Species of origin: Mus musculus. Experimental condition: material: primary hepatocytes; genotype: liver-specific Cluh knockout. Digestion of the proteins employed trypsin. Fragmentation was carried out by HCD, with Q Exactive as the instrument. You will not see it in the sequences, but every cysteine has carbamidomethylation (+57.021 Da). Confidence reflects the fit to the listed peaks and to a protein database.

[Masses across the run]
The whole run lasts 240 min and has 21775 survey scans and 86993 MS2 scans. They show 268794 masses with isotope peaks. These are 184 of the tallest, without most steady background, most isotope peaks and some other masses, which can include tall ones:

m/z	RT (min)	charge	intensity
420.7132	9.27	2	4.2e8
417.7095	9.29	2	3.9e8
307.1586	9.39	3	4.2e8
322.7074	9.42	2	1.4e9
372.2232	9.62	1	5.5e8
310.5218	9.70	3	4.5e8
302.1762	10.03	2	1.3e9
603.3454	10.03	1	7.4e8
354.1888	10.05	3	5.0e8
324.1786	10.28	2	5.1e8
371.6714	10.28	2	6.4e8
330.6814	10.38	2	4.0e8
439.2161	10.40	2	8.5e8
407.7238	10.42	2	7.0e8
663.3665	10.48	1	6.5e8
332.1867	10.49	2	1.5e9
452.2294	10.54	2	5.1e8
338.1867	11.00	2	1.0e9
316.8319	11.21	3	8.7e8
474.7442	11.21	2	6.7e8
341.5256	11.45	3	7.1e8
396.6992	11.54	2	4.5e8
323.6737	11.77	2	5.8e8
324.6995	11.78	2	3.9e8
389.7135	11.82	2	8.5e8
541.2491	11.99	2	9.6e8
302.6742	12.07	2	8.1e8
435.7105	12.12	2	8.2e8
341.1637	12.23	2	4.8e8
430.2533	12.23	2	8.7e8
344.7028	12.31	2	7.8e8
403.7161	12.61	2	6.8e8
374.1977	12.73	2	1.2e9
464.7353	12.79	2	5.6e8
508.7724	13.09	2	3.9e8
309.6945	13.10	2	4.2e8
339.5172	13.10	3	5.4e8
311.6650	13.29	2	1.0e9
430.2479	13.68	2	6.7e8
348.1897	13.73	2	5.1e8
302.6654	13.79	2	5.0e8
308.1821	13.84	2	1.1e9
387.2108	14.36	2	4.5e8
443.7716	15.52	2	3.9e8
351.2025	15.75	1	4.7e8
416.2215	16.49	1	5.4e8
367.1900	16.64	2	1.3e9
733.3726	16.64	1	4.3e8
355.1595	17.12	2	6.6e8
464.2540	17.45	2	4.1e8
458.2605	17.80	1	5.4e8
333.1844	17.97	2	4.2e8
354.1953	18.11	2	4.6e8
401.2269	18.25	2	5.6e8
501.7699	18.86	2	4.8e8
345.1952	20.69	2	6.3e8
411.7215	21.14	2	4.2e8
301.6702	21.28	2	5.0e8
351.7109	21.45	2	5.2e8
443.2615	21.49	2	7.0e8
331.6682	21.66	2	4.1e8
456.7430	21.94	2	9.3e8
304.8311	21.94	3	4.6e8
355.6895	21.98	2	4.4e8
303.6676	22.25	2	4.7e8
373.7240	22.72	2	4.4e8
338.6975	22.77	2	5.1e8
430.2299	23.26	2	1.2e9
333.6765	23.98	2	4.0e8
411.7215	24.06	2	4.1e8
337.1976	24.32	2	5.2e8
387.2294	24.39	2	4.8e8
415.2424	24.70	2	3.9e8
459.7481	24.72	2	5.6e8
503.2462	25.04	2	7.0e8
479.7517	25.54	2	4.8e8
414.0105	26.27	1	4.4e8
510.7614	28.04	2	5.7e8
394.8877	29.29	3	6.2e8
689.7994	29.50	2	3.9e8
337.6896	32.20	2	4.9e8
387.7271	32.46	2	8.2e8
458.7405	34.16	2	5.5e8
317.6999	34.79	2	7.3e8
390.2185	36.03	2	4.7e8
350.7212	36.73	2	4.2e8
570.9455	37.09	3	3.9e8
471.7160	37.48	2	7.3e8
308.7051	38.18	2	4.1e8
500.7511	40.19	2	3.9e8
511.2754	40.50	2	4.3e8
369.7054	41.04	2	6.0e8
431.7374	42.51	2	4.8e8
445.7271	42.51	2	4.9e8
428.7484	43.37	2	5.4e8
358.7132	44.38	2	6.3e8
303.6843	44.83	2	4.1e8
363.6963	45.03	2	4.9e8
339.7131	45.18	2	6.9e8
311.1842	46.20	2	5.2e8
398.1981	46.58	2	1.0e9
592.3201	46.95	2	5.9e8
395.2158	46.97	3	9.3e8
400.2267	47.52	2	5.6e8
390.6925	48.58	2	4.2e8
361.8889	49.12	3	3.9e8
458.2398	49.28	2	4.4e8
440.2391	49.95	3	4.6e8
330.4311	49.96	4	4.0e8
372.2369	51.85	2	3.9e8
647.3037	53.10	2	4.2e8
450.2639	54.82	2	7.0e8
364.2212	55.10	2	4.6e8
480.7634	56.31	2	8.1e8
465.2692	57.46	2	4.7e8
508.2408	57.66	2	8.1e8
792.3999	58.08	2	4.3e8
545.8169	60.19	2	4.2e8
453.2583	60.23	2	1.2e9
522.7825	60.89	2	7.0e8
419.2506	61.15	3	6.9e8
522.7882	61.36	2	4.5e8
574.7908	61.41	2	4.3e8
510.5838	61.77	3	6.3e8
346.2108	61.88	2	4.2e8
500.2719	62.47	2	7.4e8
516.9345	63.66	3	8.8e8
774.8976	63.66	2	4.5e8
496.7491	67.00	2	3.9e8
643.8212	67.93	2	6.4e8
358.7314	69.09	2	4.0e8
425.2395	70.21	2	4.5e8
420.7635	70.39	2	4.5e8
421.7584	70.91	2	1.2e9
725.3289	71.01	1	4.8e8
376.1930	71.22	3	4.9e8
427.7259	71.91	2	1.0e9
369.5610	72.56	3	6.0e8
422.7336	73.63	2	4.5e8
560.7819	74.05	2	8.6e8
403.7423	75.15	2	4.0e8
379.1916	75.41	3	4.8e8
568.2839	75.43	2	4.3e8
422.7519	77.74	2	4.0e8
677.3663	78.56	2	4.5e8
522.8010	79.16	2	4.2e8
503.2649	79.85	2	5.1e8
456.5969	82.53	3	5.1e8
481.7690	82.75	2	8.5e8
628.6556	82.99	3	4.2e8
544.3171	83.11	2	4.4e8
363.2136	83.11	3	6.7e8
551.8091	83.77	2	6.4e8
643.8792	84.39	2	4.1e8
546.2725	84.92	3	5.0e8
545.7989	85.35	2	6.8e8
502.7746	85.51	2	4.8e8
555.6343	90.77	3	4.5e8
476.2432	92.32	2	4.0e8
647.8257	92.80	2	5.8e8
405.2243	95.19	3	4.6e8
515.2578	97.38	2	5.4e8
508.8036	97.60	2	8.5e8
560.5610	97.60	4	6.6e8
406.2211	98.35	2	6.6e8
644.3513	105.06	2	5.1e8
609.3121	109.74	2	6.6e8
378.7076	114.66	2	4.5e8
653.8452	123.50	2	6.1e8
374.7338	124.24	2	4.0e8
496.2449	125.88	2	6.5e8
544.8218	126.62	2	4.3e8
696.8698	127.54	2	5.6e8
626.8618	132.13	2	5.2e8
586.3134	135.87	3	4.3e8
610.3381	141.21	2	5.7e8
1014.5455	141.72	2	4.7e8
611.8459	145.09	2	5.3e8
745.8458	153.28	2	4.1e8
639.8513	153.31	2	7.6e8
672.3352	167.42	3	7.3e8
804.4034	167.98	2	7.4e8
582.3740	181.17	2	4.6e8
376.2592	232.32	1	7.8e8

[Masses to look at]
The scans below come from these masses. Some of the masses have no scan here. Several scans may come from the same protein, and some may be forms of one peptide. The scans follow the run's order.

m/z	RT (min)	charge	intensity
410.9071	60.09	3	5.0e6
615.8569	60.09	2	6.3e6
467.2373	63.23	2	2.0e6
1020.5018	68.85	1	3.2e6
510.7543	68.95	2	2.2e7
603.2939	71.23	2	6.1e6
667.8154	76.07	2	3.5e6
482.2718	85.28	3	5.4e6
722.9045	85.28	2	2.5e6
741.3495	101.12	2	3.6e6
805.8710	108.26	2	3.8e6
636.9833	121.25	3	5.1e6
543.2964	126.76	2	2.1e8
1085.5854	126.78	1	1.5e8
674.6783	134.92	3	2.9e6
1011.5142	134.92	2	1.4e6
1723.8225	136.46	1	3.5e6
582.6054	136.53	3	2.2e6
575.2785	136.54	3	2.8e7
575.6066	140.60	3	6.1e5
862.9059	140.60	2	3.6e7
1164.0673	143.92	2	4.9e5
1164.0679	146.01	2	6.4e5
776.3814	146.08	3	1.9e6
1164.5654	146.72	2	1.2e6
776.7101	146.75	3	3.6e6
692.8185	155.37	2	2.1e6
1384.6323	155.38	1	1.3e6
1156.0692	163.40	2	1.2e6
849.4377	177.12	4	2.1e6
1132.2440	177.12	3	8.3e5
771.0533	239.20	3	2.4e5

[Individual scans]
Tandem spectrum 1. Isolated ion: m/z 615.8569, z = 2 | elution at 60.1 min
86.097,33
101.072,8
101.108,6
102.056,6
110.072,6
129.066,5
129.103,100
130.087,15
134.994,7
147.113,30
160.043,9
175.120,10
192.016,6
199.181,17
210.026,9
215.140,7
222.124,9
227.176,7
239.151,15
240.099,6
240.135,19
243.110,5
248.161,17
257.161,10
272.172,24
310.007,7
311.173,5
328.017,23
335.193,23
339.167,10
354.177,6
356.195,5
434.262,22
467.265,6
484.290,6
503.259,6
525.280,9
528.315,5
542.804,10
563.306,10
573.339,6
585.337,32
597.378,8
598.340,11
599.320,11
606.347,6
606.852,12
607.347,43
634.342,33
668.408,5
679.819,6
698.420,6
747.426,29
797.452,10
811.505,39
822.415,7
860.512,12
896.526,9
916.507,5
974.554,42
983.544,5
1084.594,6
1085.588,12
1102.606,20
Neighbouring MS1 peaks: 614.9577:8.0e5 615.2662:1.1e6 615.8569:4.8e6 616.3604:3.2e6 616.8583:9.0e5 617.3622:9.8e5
Peptide: KQNLIAEVSTK 99%
Peak labels:
147.113 → y1
248.161 → y2
335.193 → y3
434.262 → y4
563.306 → y5
634.342 → y6
747.426 → y7
860.512 → y8
974.554 → y9
1102.606 → y10
257.161 → b2
484.290 → b4
597.378 → b5
668.408 → b6
797.452 → b7
896.526 → b8
1084.594 → b10
542.804 → b10++
129.103 → y1-H2O
130.087 → y1-NH3
1085.588 → y10-NH3
239.151 → b2-H2O
240.135 → b2-NH3
354.177 → b3-NH3
467.265 → b4-NH3
101.108 → a1
606.852 → precursor-H2O++
607.347 → precursor-NH3++
199.181 → int(LI-CO)
227.176 → int(LI)
243.110 → int(QN)
356.195 → int(QNL)
86.097 → L/I immonium
101.072 → Q immonium
102.056 → E immonium

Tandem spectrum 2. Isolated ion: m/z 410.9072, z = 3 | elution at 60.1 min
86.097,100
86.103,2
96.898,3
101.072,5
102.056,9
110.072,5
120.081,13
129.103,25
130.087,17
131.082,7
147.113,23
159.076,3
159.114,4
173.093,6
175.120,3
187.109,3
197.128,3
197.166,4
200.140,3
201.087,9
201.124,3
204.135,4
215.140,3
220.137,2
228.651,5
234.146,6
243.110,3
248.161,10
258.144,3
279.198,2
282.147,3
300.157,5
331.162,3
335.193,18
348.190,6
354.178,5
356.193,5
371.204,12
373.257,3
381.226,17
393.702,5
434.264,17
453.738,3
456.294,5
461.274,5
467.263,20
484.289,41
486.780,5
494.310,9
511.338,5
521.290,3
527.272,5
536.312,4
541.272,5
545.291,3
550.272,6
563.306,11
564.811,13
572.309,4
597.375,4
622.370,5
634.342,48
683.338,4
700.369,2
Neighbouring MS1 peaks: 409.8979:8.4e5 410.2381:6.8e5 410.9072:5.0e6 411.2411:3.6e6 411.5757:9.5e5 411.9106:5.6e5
The same neutral mass as scan 1, at another charge and at about the same time. The peaks in common include scan 1's b4, b5, y1, y2, y3, y4, y5 and y6.
Peptide: KQNLIAEVSTK 99%
Peak labels:
147.113 → y1
248.161 → y2
335.193 → y3
434.264 → y4
563.306 → y5
634.342 → y6
371.204 → b3
484.289 → b4
597.375 → b5
129.103 → y1-H2O
130.087 → y1-NH3
545.291 → y5-H2O
354.178 → b3-NH3
467.263 → b4-NH3
456.294 → a4
159.114 → int(VS-CO)
173.093 → int(AE-CO)
187.109 → int(VS)
201.087 → int(AE)
243.110 → int(QN)
282.147 → int(AEV-H2O)
300.157 → int(AEV)
356.193 → int(QNL)
86.097 → L/I immonium
101.072 → Q immonium
102.056 → E immonium

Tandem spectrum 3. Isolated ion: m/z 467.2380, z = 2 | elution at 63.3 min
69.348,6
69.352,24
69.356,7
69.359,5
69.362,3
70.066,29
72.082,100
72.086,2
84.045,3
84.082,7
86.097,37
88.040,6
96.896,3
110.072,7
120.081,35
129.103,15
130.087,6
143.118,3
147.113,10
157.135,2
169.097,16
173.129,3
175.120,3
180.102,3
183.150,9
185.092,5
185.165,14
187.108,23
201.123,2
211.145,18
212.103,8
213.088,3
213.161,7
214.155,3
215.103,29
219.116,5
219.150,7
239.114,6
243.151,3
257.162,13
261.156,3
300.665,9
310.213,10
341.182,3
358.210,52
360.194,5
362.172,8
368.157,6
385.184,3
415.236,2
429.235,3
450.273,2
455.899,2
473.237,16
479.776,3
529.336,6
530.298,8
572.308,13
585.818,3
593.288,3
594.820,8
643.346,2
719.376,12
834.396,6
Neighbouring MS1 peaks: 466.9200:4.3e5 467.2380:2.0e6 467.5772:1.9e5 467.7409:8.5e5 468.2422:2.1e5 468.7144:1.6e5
Peptide: VDFVDPNK 99%
Peak labels:
147.113 → y1
261.156 → y2
358.210 → y3
473.237 → y4
572.308 → y5
719.376 → y6
360.194 → y6++
834.396 → y7
215.103 → b2
362.172 → b3
129.103 → y1-H2O
130.087 → y1-NH3
341.182 → y3-NH3
187.108 → a2
185.092 → int(DP-CO)
212.103 → int(PN)
213.088 → int(DP)
70.066 → P immonium
72.082 → V immonium
84.082 → K-NH3 immonium
88.040 → D immonium
120.081 → F immonium

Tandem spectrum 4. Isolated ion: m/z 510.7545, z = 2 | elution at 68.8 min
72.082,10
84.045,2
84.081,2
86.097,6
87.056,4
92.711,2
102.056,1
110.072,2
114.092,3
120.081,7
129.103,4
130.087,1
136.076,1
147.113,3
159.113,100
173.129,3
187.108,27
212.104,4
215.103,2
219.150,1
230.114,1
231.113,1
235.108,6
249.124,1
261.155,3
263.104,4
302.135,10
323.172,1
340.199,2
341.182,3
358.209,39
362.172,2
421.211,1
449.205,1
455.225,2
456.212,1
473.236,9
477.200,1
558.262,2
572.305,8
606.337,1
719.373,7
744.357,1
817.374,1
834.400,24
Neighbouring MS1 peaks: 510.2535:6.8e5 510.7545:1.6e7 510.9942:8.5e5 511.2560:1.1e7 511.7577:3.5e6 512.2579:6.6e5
Relative to scan 3, this peptide measures about 87.03 Da heavier. The peaks in common include scan 3's y1, y2, y3, y4, y5, y6 and y7. Shifted by that mass: scan 3's b2 to 302.135 (b3 here), b3 to 449.205 (b4 here).
Peptide: SVDFVDPNK 99%
Peak labels:
147.113 → y1
261.155 → y2
358.209 → y3
473.236 → y4
572.305 → y5
719.373 → y6
834.400 → y7
187.108 → b2
302.135 → b3
449.205 → b4
129.103 → y1-H2O
130.087 → y1-NH3
340.199 → y3-H2O
341.182 → y3-NH3
455.225 → y4-H2O
456.212 → y4-NH3
817.374 → y7-NH3
159.113 → a2
421.211 → a4
212.104 → int(PN)
215.103 → int(VD)
235.108 → int(DF-CO)
263.104 → int(DF)
362.172 → int(VDF)
477.200 → int(DFVD)
72.082 → V immonium
84.081 → K-NH3 immonium
87.056 → N immonium
120.081 → F immonium

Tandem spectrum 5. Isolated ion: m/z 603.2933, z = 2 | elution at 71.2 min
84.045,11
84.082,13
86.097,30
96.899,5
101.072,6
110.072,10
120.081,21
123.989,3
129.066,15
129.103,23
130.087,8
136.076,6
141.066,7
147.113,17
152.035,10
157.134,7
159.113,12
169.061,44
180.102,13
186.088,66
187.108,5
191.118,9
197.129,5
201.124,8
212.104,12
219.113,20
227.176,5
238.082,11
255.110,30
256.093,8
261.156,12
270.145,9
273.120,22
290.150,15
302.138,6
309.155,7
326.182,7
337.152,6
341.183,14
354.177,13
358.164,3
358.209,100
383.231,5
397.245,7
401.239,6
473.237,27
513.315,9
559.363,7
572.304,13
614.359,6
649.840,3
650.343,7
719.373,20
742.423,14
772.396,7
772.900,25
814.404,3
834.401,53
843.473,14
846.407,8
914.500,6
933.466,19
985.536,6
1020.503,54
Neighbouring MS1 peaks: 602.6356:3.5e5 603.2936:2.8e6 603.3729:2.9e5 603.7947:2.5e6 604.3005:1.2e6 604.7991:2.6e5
Relative to scan 4, this peptide measures about 185.08 Da heavier. The peaks in common include that scan's y1, y2, y3, y4, y5, y6 and y7.
Peptide: GQSVDFVDPNK 99%
Peak labels:
147.113 → y1
261.156 → y2
358.209 → y3
473.237 → y4
572.304 → y5
719.373 → y6
834.401 → y7
933.466 → y8
1020.503 → y9
186.088 → b2
273.120 → b3
129.103 → y1-H2O
130.087 → y1-NH3
341.183 → y3-NH3
169.061 → b2-NH3
255.110 → b3-H2O
256.093 → b3-NH3
354.177 → b4-H2O
159.113 → int(SV-CO)
187.108 → int(SV)
212.104 → int(PN)
302.138 → int(SVD)
84.045 → Q-NH3 immonium
84.082 → K-NH3 immonium
101.072 → Q immonium
120.081 → F immonium

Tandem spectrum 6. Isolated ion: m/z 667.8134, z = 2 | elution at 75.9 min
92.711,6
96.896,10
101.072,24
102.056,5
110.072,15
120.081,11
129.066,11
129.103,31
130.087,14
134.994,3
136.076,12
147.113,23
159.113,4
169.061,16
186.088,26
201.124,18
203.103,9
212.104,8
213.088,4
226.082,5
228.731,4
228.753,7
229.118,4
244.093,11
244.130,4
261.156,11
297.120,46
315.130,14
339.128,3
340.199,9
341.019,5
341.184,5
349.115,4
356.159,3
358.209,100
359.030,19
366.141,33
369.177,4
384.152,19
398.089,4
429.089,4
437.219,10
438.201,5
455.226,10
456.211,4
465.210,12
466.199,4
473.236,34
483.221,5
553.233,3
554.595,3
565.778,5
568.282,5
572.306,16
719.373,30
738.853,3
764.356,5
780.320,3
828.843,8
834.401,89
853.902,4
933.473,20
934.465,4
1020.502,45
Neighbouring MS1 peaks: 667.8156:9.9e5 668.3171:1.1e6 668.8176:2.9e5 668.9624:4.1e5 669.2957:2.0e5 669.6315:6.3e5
Against scan 5, this peptide measures about 129.04 Da heavier. Shared peaks include scan 5's y2, y3, y4, y5, y6, y7, y8 and y9. Moved by the same mass: that scan's b2 to 315.130 (b3 here).
Peptide: EGQSVDFVDPNK 99%
Peak labels:
147.113 → y1
261.156 → y2
358.209 → y3
473.236 → y4
572.306 → y5
719.373 → y6
834.401 → y7
933.473 → y8
1020.502 → y9
315.130 → b3
129.103 → y1-H2O
130.087 → y1-NH3
244.130 → y2-NH3
340.199 → y3-H2O
341.184 → y3-NH3
455.226 → y4-H2O
456.211 → y4-NH3
565.778 → y10-H2O++
169.061 → b2-H2O
297.120 → b3-H2O
384.152 → b4-H2O
483.221 → b5-H2O
102.056 → a1
186.088 → int(GQ)
212.104 → int(PN)
213.088 → int(DP)
101.072 → Q immonium
120.081 → F immonium

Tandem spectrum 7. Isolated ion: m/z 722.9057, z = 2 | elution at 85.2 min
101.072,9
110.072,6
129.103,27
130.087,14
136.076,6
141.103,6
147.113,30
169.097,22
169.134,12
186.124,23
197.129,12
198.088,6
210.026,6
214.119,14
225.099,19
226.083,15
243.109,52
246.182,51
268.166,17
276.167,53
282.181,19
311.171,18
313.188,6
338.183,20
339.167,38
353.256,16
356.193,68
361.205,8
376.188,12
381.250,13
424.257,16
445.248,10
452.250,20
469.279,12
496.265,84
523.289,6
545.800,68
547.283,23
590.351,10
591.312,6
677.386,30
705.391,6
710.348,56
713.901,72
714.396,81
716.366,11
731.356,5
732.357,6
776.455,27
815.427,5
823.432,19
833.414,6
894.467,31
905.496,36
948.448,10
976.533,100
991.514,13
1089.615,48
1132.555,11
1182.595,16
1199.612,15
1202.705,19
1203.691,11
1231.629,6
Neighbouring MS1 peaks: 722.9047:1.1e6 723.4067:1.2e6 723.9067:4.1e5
Peptide: QNLIAEVSTKDVK 99%
Peak labels:
147.113 → y1
246.182 → y2
361.205 → y3
590.351 → y5
677.386 → y6
776.455 → y7
905.496 → y8
976.533 → y9
1089.615 → y10
1202.705 → y11
243.109 → b2
356.193 → b3
469.279 → b4
1199.612 → b11
129.103 → y1-H2O
130.087 → y1-NH3
225.099 → b2-H2O
226.083 → b2-NH3
338.183 → b3-H2O
339.167 → b3-NH3
452.250 → b4-NH3
523.289 → b5-NH3
1182.595 → b11-NH3
591.312 → b11-H2O++
101.072 → a1
713.901 → precursor-H2O++
714.396 → precursor-NH3++

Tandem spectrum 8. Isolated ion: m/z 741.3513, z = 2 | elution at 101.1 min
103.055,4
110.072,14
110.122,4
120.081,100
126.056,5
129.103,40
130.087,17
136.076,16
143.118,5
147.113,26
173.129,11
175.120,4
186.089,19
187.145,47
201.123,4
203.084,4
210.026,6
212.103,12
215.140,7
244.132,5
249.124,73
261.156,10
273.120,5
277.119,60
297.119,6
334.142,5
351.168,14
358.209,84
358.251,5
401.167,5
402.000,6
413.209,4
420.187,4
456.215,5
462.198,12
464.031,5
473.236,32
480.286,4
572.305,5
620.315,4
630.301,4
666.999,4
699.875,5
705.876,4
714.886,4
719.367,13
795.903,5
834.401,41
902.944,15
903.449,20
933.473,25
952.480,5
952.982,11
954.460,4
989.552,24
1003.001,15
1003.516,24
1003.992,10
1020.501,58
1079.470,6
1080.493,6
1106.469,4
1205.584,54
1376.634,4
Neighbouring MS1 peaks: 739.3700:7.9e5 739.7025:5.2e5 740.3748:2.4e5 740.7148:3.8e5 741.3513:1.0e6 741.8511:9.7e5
Against scan 6, this peptide measures about 147.08 Da heavier. The peaks in common include scan 6's y2, y3, y4, y5, y6, y7, y8 and y9. Shifted by that mass: scan 6's b3 to 462.198 (b4 here).
Peptide: FEGQSVDFVDPNK 99%
Peak labels:
147.113 → y1
261.156 → y2
358.209 → y3
473.236 → y4
572.305 → y5
719.367 → y6
834.401 → y7
933.473 → y8
1020.501 → y9
1205.584 → y11
277.119 → b2
334.142 → b3
462.198 → b4
129.103 → y1-H2O
130.087 → y1-NH3
244.132 → y2-NH3
249.124 → a2
186.089 → int(GQ)
212.103 → int(PN)
273.120 → int(GQS)
120.081 → F immonium

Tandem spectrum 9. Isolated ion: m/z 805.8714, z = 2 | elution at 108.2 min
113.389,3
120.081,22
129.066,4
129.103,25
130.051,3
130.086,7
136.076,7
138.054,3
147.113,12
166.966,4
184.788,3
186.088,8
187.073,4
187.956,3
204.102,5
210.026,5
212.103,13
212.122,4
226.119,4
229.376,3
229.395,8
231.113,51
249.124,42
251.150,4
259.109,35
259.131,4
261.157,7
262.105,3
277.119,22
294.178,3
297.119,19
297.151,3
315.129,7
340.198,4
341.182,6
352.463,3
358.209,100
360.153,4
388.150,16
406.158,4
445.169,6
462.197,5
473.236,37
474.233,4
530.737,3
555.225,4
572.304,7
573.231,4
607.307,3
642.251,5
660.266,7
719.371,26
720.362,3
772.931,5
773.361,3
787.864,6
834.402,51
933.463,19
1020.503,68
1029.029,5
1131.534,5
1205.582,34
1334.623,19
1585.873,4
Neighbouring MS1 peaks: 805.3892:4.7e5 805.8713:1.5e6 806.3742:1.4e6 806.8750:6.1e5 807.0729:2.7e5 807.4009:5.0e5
Relative to scan 8, the neutral mass is about 129.04 Da heavier. Recurring here: scan 8's y3, y4, y5, y6, y7, y8, y9 and y11. Shifted by that mass: that scan's b2 to 406.158 (b3 here).
Peptide: EFEGQSVDFVDPNK 99%
Peak labels:
147.113 → y1
261.157 → y2
358.209 → y3
473.236 → y4
572.304 → y5
719.371 → y6
834.402 → y7
933.463 → y8
1020.503 → y9
1205.582 → y11
1334.623 → y12
277.119 → b2
406.158 → b3
129.103 → y1-H2O
130.086 → y1-NH3
340.198 → y3-H2O
341.182 → y3-NH3
1131.534 → y10-NH3
259.109 → b2-H2O
388.150 → b3-H2O
445.169 → b4-H2O
573.231 → b5-H2O
660.266 → b6-H2O
249.124 → a2
186.088 → int(GQ)
187.073 → int(EG)
212.103 → int(PN)
297.119 → int(EGQ-H2O)
315.129 → int(EGQ)
462.197 → int(FEGQ)
120.081 → F immonium

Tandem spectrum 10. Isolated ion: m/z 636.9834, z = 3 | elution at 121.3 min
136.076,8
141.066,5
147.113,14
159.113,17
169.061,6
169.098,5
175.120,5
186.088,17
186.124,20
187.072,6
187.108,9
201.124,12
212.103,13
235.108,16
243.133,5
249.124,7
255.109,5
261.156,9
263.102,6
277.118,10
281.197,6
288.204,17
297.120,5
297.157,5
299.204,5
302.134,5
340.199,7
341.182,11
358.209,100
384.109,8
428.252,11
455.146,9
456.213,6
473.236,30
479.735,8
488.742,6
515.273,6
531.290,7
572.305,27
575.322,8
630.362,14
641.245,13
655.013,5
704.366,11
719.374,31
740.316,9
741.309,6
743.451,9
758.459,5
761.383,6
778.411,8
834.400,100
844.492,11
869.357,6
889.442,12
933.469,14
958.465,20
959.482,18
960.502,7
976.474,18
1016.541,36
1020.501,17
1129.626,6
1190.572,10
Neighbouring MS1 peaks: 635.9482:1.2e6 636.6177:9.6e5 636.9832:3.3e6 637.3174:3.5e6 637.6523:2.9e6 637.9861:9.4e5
Against scan 9, this peptide measures about 298.20 Da heavier. The peaks in common include scan 9's y2, y3, y4, y5, y6, y7, y8 and y9. Moved by the same mass: scan 9's b2 to 575.322 (b5 here), b3 to 704.366 (b6 here).
Peptide: GKIEFEGQSVDFVDPNK 99%
Peak labels:
147.113 → y1
261.156 → y2
358.209 → y3
473.236 → y4
572.305 → y5
719.374 → y6
834.400 → y7
933.469 → y8
1020.501 → y9
186.124 → b2
428.252 → b4
575.322 → b5
704.366 → b6
761.383 → b7
889.442 → b8
976.474 → b9
488.742 → b9++
1190.572 → b11
340.199 → y3-H2O
341.182 → y3-NH3
456.213 → y4-NH3
169.098 → b2-NH3
281.197 → b3-H2O
958.465 → b9-H2O
479.735 → b9-H2O++
159.113 → int(SV-CO)
169.061 → int(EG-H2O)
186.088 → int(GQ)
187.072 → int(EG)
187.108 → int(SV)
212.103 → int(PN)
235.108 → int(DF-CO)
243.133 → int(IE)
249.124 → int(EF-CO)
263.102 → int(DF)
277.118 → int(EF)
302.134 → int(SVD)

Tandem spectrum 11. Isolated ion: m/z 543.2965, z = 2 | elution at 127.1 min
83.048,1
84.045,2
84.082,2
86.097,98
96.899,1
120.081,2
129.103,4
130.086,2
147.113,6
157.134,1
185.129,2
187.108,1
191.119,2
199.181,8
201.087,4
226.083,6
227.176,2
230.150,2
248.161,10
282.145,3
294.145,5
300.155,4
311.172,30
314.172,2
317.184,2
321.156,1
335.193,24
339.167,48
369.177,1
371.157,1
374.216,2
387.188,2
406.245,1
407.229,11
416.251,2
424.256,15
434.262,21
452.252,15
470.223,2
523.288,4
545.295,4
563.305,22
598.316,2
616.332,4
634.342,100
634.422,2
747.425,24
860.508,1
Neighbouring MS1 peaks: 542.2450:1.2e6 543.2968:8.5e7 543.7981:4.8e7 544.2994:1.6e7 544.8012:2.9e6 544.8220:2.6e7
Relative to scan 1, this peptide measures about 145.12 Da lighter. The peaks in common include scan 1's y1, y2, y3, y4, y5, y6, y7 and y8. Moved by the same mass: scan 1's b4 to 339.167 (b3 here), b5 to 452.252 (b4 here), b6 to 523.288 (b5 here).
Peptide: [-17.0265]-QNLIAEVSTK 99%
Peak labels:
147.113 → y1
248.161 → y2
335.193 → y3
434.262 → y4
563.305 → y5
634.342 → y6
747.425 → y7
374.216 → y7++
860.508 → y8
226.083 → b2
339.167 → b3
452.252 → b4
523.288 → b5
129.103 → y1-H2O
130.086 → y1-NH3
230.150 → y2-H2O
317.184 → y3-H2O
416.251 → y4-H2O
545.295 → y5-H2O
616.332 → y6-H2O
321.156 → b3-H2O
84.045 → a1
311.172 → a3
424.256 → a4
157.134 → int(IA-CO)
185.129 → int(IA)
187.108 → int(VS)
199.181 → int(LI-CO)
201.087 → int(AE)
227.176 → int(LI)
282.145 → int(AEV-H2O)
300.155 → int(AEV)
314.172 → int(IAE)
387.188 → int(AEVS)
84.082 → K-NH3 immonium
86.097 → L/I immonium

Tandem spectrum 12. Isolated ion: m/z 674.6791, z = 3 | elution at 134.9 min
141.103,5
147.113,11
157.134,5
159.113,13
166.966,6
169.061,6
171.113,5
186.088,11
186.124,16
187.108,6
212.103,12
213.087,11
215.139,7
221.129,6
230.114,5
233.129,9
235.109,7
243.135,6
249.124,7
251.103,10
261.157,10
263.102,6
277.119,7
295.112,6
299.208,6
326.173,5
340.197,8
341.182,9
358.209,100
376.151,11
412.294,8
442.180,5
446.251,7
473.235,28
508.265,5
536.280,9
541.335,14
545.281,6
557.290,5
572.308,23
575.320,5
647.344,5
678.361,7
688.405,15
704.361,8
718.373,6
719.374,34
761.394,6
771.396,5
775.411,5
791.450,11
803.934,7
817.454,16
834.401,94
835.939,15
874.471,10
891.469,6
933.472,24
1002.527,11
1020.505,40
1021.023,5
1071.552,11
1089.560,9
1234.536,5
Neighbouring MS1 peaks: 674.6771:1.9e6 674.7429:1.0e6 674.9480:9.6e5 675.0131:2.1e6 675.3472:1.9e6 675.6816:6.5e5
Against scan 10, this peptide measures about 113.09 Da heavier. The peaks in common include scan 10's y2, y3, y4, y5, y6, y7, y8 and y9. Moved by the same mass: scan 10's b2 to 299.208 (b3 here), b4 to 541.335 (b5 here), b5 to 688.405 (b6 here), b6 to 817.454 (b7 here), b7 to 874.471 (b8 here).
Peptide: LGKIEFEGQSVDFVDPNK 99%
Peak labels:
147.113 → y1
261.157 → y2
358.209 → y3
473.235 → y4
572.308 → y5
719.374 → y6
834.401 → y7
933.472 → y8
1020.505 → y9
171.113 → b2
299.208 → b3
412.294 → b4
541.335 → b5
688.405 → b6
817.454 → b7
874.471 → b8
1002.527 → b9
1089.560 → b10
545.281 → b10++
775.411 → b14++
340.197 → y3-H2O
341.182 → y3-NH3
141.103 → b3-H2O++
1071.552 → b10-H2O
536.280 → b10-H2O++
159.113 → int(SV-CO)
186.088 → int(GQ)
186.124 → int(GK)
187.108 → int(SV)
212.103 → int(PN)
213.087 → int(DP)
215.139 → int(IE-CO)
235.109 → int(DF-CO)
243.135 → int(IE)
249.124 → int(EF-CO)
263.102 → int(DF)
277.119 → int(EF)

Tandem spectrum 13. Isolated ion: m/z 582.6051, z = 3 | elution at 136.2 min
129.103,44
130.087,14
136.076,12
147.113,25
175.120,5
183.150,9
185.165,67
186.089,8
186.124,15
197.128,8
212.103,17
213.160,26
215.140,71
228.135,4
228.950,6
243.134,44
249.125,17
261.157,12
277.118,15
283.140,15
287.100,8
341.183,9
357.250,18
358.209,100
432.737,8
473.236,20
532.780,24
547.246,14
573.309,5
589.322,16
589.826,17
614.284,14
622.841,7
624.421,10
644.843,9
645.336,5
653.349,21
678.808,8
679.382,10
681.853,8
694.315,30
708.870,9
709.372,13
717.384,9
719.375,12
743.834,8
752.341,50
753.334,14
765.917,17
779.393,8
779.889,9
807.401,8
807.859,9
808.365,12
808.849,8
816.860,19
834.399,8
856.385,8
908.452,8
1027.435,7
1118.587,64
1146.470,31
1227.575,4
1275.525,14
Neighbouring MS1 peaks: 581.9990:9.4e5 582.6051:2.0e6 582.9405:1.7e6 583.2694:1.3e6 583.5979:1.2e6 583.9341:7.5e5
Relative to scan 9, the neutral mass is about 135.07 Da heavier. Recurring here: that scan's y1, y2, y3, y4 and y6.
Peptide: IEFEGQSVDFVDPNK plus a sodium ion in place of a proton (+21.982 Da), site not determined 90%
Peak labels:
147.113 → y1
261.157 → y2
358.209 → y3
473.236 → y4
719.375 → y6
856.385 → y7
1227.575 → y11
614.284 → y11++
678.808 → y12++
752.341 → y13++
816.860 → y14++
243.134 → b2
1027.435 → b9
129.103 → y1-H2O
130.087 → y1-NH3
341.183 → y3-NH3
743.834 → y13-NH3++
807.859 → y14-H2O++
215.140 → a2
808.365 → y14-H2O++ M+1

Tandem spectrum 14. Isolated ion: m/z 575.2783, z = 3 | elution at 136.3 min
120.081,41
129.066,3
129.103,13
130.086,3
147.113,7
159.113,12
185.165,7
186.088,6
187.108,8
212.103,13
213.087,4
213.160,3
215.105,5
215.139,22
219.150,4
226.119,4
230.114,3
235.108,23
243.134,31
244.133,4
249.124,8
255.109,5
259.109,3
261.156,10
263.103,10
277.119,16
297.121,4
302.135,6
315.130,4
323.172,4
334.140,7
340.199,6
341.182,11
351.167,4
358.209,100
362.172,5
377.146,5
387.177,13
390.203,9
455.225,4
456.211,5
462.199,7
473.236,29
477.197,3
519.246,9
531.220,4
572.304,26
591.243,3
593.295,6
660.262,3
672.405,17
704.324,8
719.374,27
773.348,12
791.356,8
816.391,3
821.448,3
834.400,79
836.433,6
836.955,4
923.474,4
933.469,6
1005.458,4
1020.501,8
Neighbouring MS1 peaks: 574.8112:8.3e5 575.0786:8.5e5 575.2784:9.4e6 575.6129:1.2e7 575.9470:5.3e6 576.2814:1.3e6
Against scan 13, the neutral mass is about 21.98 Da lighter. The peaks in common include that scan's b2, y1, y2, y3, y4 and y6. Shifted by that mass: scan 13's b9 to 1005.458, y7 to 834.400.
Peptide: IEFEGQSVDFVDPNK 99%
Peak labels:
147.113 → y1
261.156 → y2
358.209 → y3
473.236 → y4
572.304 → y5
719.374 → y6
834.400 → y7
933.469 → y8
1020.501 → y9
243.134 → b2
390.203 → b3
519.246 → b4
704.324 → b6
791.356 → b7
1005.458 → b9
129.103 → y1-H2O
130.086 → y1-NH3
244.133 → y2-NH3
340.199 → y3-H2O
341.182 → y3-NH3
455.225 → y4-H2O
456.211 → y4-NH3
816.391 → y7-H2O
773.348 → b7-H2O
215.139 → a2
159.113 → int(SV-CO)
186.088 → int(GQ)
187.108 → int(SV)
212.103 → int(PN)
213.087 → int(DP)
215.105 → int(VD)
235.108 → int(DF-CO)
249.124 → int(EF-CO)
259.109 → int(EF-H2O)
263.103 → int(DF)
277.119 → int(EF)
297.121 → int(EGQ-H2O)
302.135 → int(SVD)
315.130 → int(EGQ)
334.140 → int(FEG)
362.172 → int(VDF)
462.199 → int(FEGQ)
477.197 → int(DFVD)
120.081 → F immonium

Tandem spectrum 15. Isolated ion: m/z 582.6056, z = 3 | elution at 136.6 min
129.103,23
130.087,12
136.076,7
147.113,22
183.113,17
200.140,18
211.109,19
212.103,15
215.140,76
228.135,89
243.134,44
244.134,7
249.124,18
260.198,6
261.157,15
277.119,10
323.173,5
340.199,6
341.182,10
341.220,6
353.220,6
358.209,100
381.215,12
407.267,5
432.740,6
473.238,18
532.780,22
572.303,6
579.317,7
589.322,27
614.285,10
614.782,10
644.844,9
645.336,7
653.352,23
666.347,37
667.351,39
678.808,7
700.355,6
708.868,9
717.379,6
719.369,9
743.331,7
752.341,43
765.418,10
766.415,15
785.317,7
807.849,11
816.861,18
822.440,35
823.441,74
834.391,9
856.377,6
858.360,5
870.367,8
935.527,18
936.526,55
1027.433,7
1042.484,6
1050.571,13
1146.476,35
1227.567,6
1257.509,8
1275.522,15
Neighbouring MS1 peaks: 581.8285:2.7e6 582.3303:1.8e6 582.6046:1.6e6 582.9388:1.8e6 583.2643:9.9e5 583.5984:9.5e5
The same precursor as scan 13 and at about the same time. Shared peaks include that scan's y4, y6, y7, y11, y11++, y12++, y13++ and y14++.
Peptide: IEFEGQSVDFVDPNK and a sodium ion in place of a proton (+21.982 Da), position not fixed by the fragments 90%
Peak labels:
147.113 → y1
261.157 → y2
358.209 → y3
473.238 → y4
572.303 → y5
719.369 → y6
856.377 → y7
1042.484 → y9
1227.567 → y11
614.285 → y11++
678.808 → y12++
752.341 → y13++
816.861 → y14++
243.134 → b2
1027.433 → b9
129.103 → y1-H2O
130.087 → y1-NH3
340.199 → y3-H2O
341.182 → y3-NH3
743.331 → y13-H2O++
807.849 → y14-H2O++
215.140 → a2
614.782 → y11++ M+1

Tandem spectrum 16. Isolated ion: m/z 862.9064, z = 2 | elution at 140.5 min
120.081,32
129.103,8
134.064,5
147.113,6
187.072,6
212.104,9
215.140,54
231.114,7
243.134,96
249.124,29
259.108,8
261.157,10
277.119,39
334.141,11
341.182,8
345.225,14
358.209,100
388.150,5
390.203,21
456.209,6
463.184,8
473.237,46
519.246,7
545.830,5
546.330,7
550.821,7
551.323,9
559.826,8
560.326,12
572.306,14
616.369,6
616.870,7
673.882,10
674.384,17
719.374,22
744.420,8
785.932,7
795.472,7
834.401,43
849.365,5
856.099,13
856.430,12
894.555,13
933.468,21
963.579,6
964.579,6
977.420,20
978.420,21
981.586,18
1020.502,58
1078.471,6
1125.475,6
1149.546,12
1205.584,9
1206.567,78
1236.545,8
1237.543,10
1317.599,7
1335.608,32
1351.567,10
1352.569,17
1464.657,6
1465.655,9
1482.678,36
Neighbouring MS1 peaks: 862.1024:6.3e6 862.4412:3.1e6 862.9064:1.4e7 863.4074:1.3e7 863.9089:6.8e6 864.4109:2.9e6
Compared with scan 14, this peptide measures about 0.99 Da heavier. The peaks in common include scan 14's y2, y3, y4, y5, y6, y7, y8 and y9.
Peptide: IEFEGQ[+0.9840]SVDFVDPNK 99%
Peak labels:
147.113 → y1
261.157 → y2
358.209 → y3
473.237 → y4
572.306 → y5
719.374 → y6
834.401 → y7
933.468 → y8
1020.502 → y9
1149.546 → y10
1206.567 → y11
1335.608 → y12
1482.678 → y13
243.134 → b2
390.203 → b3
519.246 → b4
1464.657 → b13
129.103 → y1-H2O
341.182 → y3-NH3
456.209 → y4-NH3
1317.599 → y12-H2O
1465.655 → y13-NH3
215.140 → a2
187.072 → int(EG)
212.104 → int(PN)
249.124 → int(EF-CO)
259.108 → int(EF-H2O)
277.119 → int(EF)
334.141 → int(FEG)
463.184 → int(EFEG)
120.081 → F immonium

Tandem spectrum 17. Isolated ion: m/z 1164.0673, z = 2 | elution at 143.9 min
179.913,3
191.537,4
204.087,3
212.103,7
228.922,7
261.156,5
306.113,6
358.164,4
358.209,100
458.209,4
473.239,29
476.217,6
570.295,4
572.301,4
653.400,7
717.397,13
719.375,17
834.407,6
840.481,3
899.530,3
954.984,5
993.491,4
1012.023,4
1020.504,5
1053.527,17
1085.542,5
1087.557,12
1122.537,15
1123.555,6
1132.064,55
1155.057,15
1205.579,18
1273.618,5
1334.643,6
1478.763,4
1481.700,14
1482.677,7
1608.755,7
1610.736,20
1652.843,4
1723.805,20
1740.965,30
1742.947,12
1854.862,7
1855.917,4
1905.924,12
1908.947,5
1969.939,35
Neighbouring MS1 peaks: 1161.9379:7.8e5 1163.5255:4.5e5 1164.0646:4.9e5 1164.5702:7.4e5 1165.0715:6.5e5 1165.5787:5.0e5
Against scan 12, the neutral mass is about 305.10 Da heavier. The peaks in common include scan 12's y2, y3, y4, y5, y6, y7 and y9. Shifted by that mass: scan 12's b2 to 476.217 (b5 here), b4 to 717.397 (b7 here), b6 to 993.491 (b9 here), b7 to 1122.537 (b10 here).
Peptide: GTM[+15.9949]LGKIEFEGQSVDFVDPNK 99%
Peak labels:
261.156 → y2
358.209 → y3
473.239 → y4
572.301 → y5
719.375 → y6
834.407 → y7
1020.504 → y9
1205.579 → y11
1334.643 → y12
1481.700 → y13
1610.736 → y14
1723.805 → y15
1908.947 → y17
954.984 → y17++
306.113 → b3
476.217 → b5
717.397 → b7
993.491 → b9
1122.537 → b10
1608.755 → b15
1854.862 → b17
1969.939 → b18
458.209 → b5-H2O
653.400 → b7-CH4SO
1905.924 → b18-CH4SO
1132.064 → precursor-CH4SO++
1155.057 → precursor-H2O++
212.103 → int(PN)

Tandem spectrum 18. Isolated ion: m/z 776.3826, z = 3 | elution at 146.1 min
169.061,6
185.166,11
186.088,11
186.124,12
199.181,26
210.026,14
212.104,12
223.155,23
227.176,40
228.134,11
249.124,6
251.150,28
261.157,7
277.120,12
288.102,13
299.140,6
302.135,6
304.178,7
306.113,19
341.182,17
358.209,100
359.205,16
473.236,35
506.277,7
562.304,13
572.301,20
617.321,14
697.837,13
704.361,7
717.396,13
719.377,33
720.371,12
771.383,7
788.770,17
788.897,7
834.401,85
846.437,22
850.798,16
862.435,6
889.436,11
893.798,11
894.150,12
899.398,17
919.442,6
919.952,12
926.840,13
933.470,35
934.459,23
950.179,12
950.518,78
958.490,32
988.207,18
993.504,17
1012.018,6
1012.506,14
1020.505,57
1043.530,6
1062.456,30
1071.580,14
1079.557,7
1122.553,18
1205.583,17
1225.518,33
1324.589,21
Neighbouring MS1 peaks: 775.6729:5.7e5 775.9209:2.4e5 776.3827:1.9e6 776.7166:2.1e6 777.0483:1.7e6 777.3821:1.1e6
Same neutral mass as scan 17, at another charge, but 2 min later. Shared peaks include scan 17's y2, y3, y4, y5, y6, y7, y9 and y11.
Peptide: GTM[+15.9949]LGKIEFEGQSVDFVDPNK 99%
Peak labels:
261.157 → y2
358.209 → y3
473.236 → y4
572.301 → y5
719.377 → y6
834.401 → y7
933.470 → y8
1020.505 → y9
1205.583 → y11
306.113 → b3
717.396 → b7
359.205 → b7++
846.437 → b8
993.504 → b9
1122.553 → b10
697.837 → b13++
341.182 → y3-NH3
288.102 → b3-H2O
919.442 → b17-NH3++
186.088 → int(GQ)
186.124 → int(GK)
212.104 → int(PN)
249.124 → int(EF-CO)
277.120 → int(EF)
302.135 → int(SVD)
919.952 → b17-NH3++ M+1

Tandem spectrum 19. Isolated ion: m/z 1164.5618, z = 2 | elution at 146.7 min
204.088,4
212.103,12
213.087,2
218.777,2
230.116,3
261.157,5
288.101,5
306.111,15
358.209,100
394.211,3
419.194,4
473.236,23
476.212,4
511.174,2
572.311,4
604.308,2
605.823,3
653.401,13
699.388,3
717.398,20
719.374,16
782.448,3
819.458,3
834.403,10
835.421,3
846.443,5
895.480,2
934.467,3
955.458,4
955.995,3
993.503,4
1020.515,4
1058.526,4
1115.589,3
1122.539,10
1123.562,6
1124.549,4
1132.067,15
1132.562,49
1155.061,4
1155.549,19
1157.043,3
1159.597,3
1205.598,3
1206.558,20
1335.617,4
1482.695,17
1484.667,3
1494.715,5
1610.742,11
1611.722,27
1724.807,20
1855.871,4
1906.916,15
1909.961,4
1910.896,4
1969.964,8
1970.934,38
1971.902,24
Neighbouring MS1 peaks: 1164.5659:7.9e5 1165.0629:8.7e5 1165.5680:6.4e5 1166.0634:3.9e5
Compared with scan 18, this peptide measures about 0.98 Da heavier. The peaks in common include scan 18's b10, y2, y3, y4, y5, y6, y7 and y9. Moved by the same mass: scan 18's y11 to 1206.558.
Peptide: GTM[+15.9949]LGKIEFEGQ[+0.9840]SVDFVDPNK 95%
Peak labels:
261.157 → y2
358.209 → y3
473.236 → y4
572.311 → y5
719.374 → y6
834.403 → y7
1020.515 → y9
1206.558 → y11
1335.617 → y12
1482.695 → y13
1611.722 → y14
1724.807 → y15
955.458 → y17++
306.111 → b3
419.194 → b4
476.212 → b5
604.308 → b6
717.398 → b7
846.443 → b8
993.503 → b9
1122.539 → b10
1494.715 → b14
1855.871 → b17
1970.934 → b18
288.101 → b3-H2O
653.401 → b7-CH4SO
699.388 → b7-H2O
1906.916 → b18-CH4SO
1132.562 → precursor-CH4SO++
1155.549 → precursor-H2O++
212.103 → int(PN)
213.087 → int(DP)

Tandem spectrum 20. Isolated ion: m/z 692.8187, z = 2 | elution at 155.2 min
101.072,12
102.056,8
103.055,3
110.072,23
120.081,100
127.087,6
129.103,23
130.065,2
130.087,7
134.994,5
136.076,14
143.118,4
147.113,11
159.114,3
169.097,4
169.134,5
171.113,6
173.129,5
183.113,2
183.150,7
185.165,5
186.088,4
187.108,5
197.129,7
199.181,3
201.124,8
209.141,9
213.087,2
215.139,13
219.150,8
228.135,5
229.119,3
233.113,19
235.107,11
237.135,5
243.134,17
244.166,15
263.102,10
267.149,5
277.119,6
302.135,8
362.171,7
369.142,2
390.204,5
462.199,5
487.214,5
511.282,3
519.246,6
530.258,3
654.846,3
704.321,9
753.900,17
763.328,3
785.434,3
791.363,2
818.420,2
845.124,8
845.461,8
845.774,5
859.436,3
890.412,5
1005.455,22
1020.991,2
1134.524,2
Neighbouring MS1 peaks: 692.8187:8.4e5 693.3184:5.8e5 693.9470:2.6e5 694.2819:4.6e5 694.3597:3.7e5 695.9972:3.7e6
Against scan 14, this peptide measures about 339.19 Da lighter. Recurring here: that scan's b2, b3, b4, b6, b7 and b9. Shifted by that mass: that scan's y5 to 233.113 (y2 here).
Peptide: IEFEGQSVDFVD 99%
Peak labels:
233.113 → y2
243.134 → b2
390.204 → b3
519.246 → b4
704.321 → b6
791.363 → b7
1005.455 → b9
362.171 → y3-H2O
215.139 → a2
302.135 → int(SVD)
462.199 → int(FEGQ)
101.072 → Q immonium
102.056 → E immonium
120.081 → F immonium

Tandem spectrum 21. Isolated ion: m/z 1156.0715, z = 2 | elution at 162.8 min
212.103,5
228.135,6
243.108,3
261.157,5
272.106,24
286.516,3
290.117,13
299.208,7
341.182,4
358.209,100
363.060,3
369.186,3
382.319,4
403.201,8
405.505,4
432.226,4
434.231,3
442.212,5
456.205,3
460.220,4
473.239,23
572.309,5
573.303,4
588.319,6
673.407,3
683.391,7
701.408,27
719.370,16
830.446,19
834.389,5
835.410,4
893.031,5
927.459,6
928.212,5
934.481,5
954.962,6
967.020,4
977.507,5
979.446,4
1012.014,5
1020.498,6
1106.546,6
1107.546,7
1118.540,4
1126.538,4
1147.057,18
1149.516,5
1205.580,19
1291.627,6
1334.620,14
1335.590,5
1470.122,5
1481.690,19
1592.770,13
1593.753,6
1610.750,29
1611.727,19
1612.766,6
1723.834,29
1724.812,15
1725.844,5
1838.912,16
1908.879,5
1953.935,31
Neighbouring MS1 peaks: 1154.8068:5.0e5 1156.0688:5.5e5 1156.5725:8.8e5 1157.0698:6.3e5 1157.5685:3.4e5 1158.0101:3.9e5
Relative to scan 17, the neutral mass is about 15.99 Da lighter. Recurring here: that scan's y7, y9, y11, y12, y13, y14, y15 and y17++. Shifted by that mass: that scan's b3 to 290.117, b5 to 460.220, b7 to 701.408, b9 to 977.507, b10 to 1106.546.
Peptide: GTMLGKIEFEGQSVDFVDPNK 99%
Peak labels:
261.157 → y2
358.209 → y3
473.239 → y4
572.309 → y5
719.370 → y6
834.389 → y7
1020.498 → y9
1205.580 → y11
1334.620 → y12
1481.690 → y13
1610.750 → y14
1723.834 → y15
954.962 → y17++
290.117 → b3
403.201 → b4
460.220 → b5
588.319 → b6
701.408 → b7
830.446 → b8
977.507 → b9
1106.546 → b10
1291.627 → b12
1592.770 → b15
1838.912 → b17
1953.935 → b18
341.182 → y3-NH3
456.205 → y4-NH3
1118.540 → y20-H2O++
272.106 → b3-H2O
442.212 → b5-H2O
683.391 → b7-H2O
432.226 → a5
673.407 → a7
1147.057 → precursor-H2O++
212.103 → int(PN)
299.208 → int(LGK)
1107.546 → b10 M+1

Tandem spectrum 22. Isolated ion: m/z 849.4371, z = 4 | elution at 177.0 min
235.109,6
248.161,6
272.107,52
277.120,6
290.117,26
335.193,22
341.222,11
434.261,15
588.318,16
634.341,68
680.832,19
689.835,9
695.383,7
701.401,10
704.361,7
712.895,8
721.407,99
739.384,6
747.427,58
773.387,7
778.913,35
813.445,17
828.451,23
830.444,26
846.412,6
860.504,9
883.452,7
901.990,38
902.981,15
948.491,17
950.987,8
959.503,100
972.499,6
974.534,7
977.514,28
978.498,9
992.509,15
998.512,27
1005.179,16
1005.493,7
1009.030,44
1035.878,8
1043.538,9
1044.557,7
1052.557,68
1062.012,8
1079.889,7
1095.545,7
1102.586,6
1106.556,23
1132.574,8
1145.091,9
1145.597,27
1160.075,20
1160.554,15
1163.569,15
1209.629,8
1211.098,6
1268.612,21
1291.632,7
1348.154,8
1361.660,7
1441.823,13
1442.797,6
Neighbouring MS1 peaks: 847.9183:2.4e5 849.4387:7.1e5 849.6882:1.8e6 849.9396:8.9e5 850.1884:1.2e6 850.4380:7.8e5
Against scan 21, the neutral mass is about 1083.59 Da heavier. Shared peaks include scan 21's b3, b6, b7, b8, b9, b10 and b12. Moved by the same mass: that scan's y3 to 1441.823 (y13 here).
Peptide: GTMLGKIEFEGQSVDFVDPNKQNLIAEVSTK 99%
Peak labels:
248.161 → y2
335.193 → y3
434.261 → y4
634.341 → y6
747.427 → y7
860.504 → y8
1441.823 → y13
721.407 → y13++
778.913 → y14++
828.451 → y15++
901.990 → y16++
959.503 → y17++
1009.030 → y18++
1052.557 → y19++
1145.091 → y21++
1209.629 → y22++
1035.878 → y28+++
290.117 → b3
588.318 → b6
701.401 → b7
830.444 → b8
977.514 → b9
1106.556 → b10
1163.569 → b11
1291.632 → b12
689.835 → b13++
739.384 → b14++
1211.098 → b22++
883.452 → b24+++
712.895 → y13-NH3++
950.987 → y17-NH3++
1043.538 → y19-H2O++
272.107 → b3-H2O
1361.660 → b13-NH3
680.832 → b13-H2O++
277.120 → int(EF)
695.383 → int(PNKQNL)

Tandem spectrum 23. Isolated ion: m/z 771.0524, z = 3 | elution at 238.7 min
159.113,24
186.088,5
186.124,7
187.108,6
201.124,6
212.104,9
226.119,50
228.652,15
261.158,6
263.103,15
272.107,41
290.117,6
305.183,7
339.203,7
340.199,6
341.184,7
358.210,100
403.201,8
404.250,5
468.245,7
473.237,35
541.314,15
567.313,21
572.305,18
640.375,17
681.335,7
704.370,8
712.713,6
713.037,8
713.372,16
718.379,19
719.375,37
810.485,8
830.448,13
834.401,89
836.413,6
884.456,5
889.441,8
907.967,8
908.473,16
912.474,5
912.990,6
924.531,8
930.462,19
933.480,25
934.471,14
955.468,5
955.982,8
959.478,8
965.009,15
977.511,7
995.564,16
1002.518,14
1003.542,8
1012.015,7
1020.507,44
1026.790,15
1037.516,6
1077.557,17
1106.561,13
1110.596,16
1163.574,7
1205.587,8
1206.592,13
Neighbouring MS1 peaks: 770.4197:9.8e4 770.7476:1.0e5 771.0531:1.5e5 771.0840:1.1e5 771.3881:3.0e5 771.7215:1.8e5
The same neutral mass as scan 21, in a different charge state, but 76 min later. Shared peaks include that scan's y2, y3, y4, y5, y6, y7, y9 and y11.
Peptide: GTMLGKIEFEGQSVDFVDPNK 90%
Peak labels:
261.158 → y2
358.210 → y3
473.237 → y4
572.305 → y5
719.375 → y6
834.401 → y7
933.480 → y8
1020.507 → y9
1205.587 → y11
290.117 → b3
403.201 → b4
830.448 → b8
977.511 → b9
1106.561 → b10
1163.574 → b11
340.199 → y3-H2O
341.184 → y3-NH3
1002.518 → y18-H2O++
272.107 → b3-H2O
681.335 → b13-NH3++
159.113 → int(SV-CO)
186.088 → int(GQ)
186.124 → int(GK)
187.108 → int(SV)
212.104 → int(PN)
263.103 → int(DF)

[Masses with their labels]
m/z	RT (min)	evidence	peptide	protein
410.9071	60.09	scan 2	KQNLIAEVSTK	Cps1
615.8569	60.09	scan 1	KQNLIAEVSTK	Cps1
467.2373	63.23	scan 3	VDFVDPNK	Cps1
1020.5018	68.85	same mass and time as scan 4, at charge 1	SVDFVDPNK	Cps1
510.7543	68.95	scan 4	SVDFVDPNK	Cps1
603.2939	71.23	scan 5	GQSVDFVDPNK	Cps1
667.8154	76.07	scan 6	EGQSVDFVDPNK	Cps1
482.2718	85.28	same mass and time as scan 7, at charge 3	QNLIAEVSTKDVK	Cps1
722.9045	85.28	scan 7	QNLIAEVSTKDVK	Cps1
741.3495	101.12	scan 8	FEGQSVDFVDPNK	Cps1
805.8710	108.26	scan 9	EFEGQSVDFVDPNK	Cps1
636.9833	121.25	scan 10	GKIEFEGQSVDFVDPNK	Cps1
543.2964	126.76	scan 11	[-17.0265]-QNLIAEVSTK	Cps1
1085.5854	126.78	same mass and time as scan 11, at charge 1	[-17.0265]-QNLIAEVSTK	Cps1
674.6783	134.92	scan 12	LGKIEFEGQSVDFVDPNK	Cps1
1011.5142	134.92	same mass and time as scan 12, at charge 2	LGKIEFEGQSVDFVDPNK	Cps1
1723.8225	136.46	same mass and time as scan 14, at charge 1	IEFEGQSVDFVDPNK	Cps1
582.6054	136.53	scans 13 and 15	IEFEGQSVDFVDPNK + a sodium ion in place of a proton (+21.982 Da) (site open)	Cps1
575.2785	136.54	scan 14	IEFEGQSVDFVDPNK	Cps1
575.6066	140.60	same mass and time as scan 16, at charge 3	IEFEGQ[+0.9840]SVDFVDPNK	Cps1
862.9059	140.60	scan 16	IEFEGQ[+0.9840]SVDFVDPNK	Cps1
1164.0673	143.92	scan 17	GTM[+15.9949]LGKIEFEGQSVDFVDPNK	Cps1
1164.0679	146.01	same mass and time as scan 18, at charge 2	GTM[+15.9949]LGKIEFEGQSVDFVDPNK	Cps1
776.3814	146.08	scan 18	GTM[+15.9949]LGKIEFEGQSVDFVDPNK	Cps1
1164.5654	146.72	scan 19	GTM[+15.9949]LGKIEFEGQ[+0.9840]SVDFVDPNK	Cps1
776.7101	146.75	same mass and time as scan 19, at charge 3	GTM[+15.9949]LGKIEFEGQ[+0.9840]SVDFVDPNK	Cps1
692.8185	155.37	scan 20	IEFEGQSVDFVD	Cps1
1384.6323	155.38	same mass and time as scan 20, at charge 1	IEFEGQSVDFVD	Cps1
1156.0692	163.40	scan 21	GTMLGKIEFEGQSVDFVDPNK	Cps1
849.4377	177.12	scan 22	GTMLGKIEFEGQSVDFVDPNKQNLIAEVSTK	Cps1
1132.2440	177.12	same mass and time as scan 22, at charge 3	GTMLGKIEFEGQSVDFVDPNKQNLIAEVSTK	Cps1
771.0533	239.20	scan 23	GTMLGKIEFEGQSVDFVDPNK	Cps1

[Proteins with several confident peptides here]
- Scans 1, 2, 3, 4, 5, 6, 7, 8, 9, 10, 11, 12, 13, 14, 15, 16, 17, 18, 19, 20, 21, 22 and 23: 15 peptides of Carbamoyl-phosphate synthase [ammonia], mitochondrial (Cps1, Q8C196). These scans cover residues 177-210 of its 1500 residues.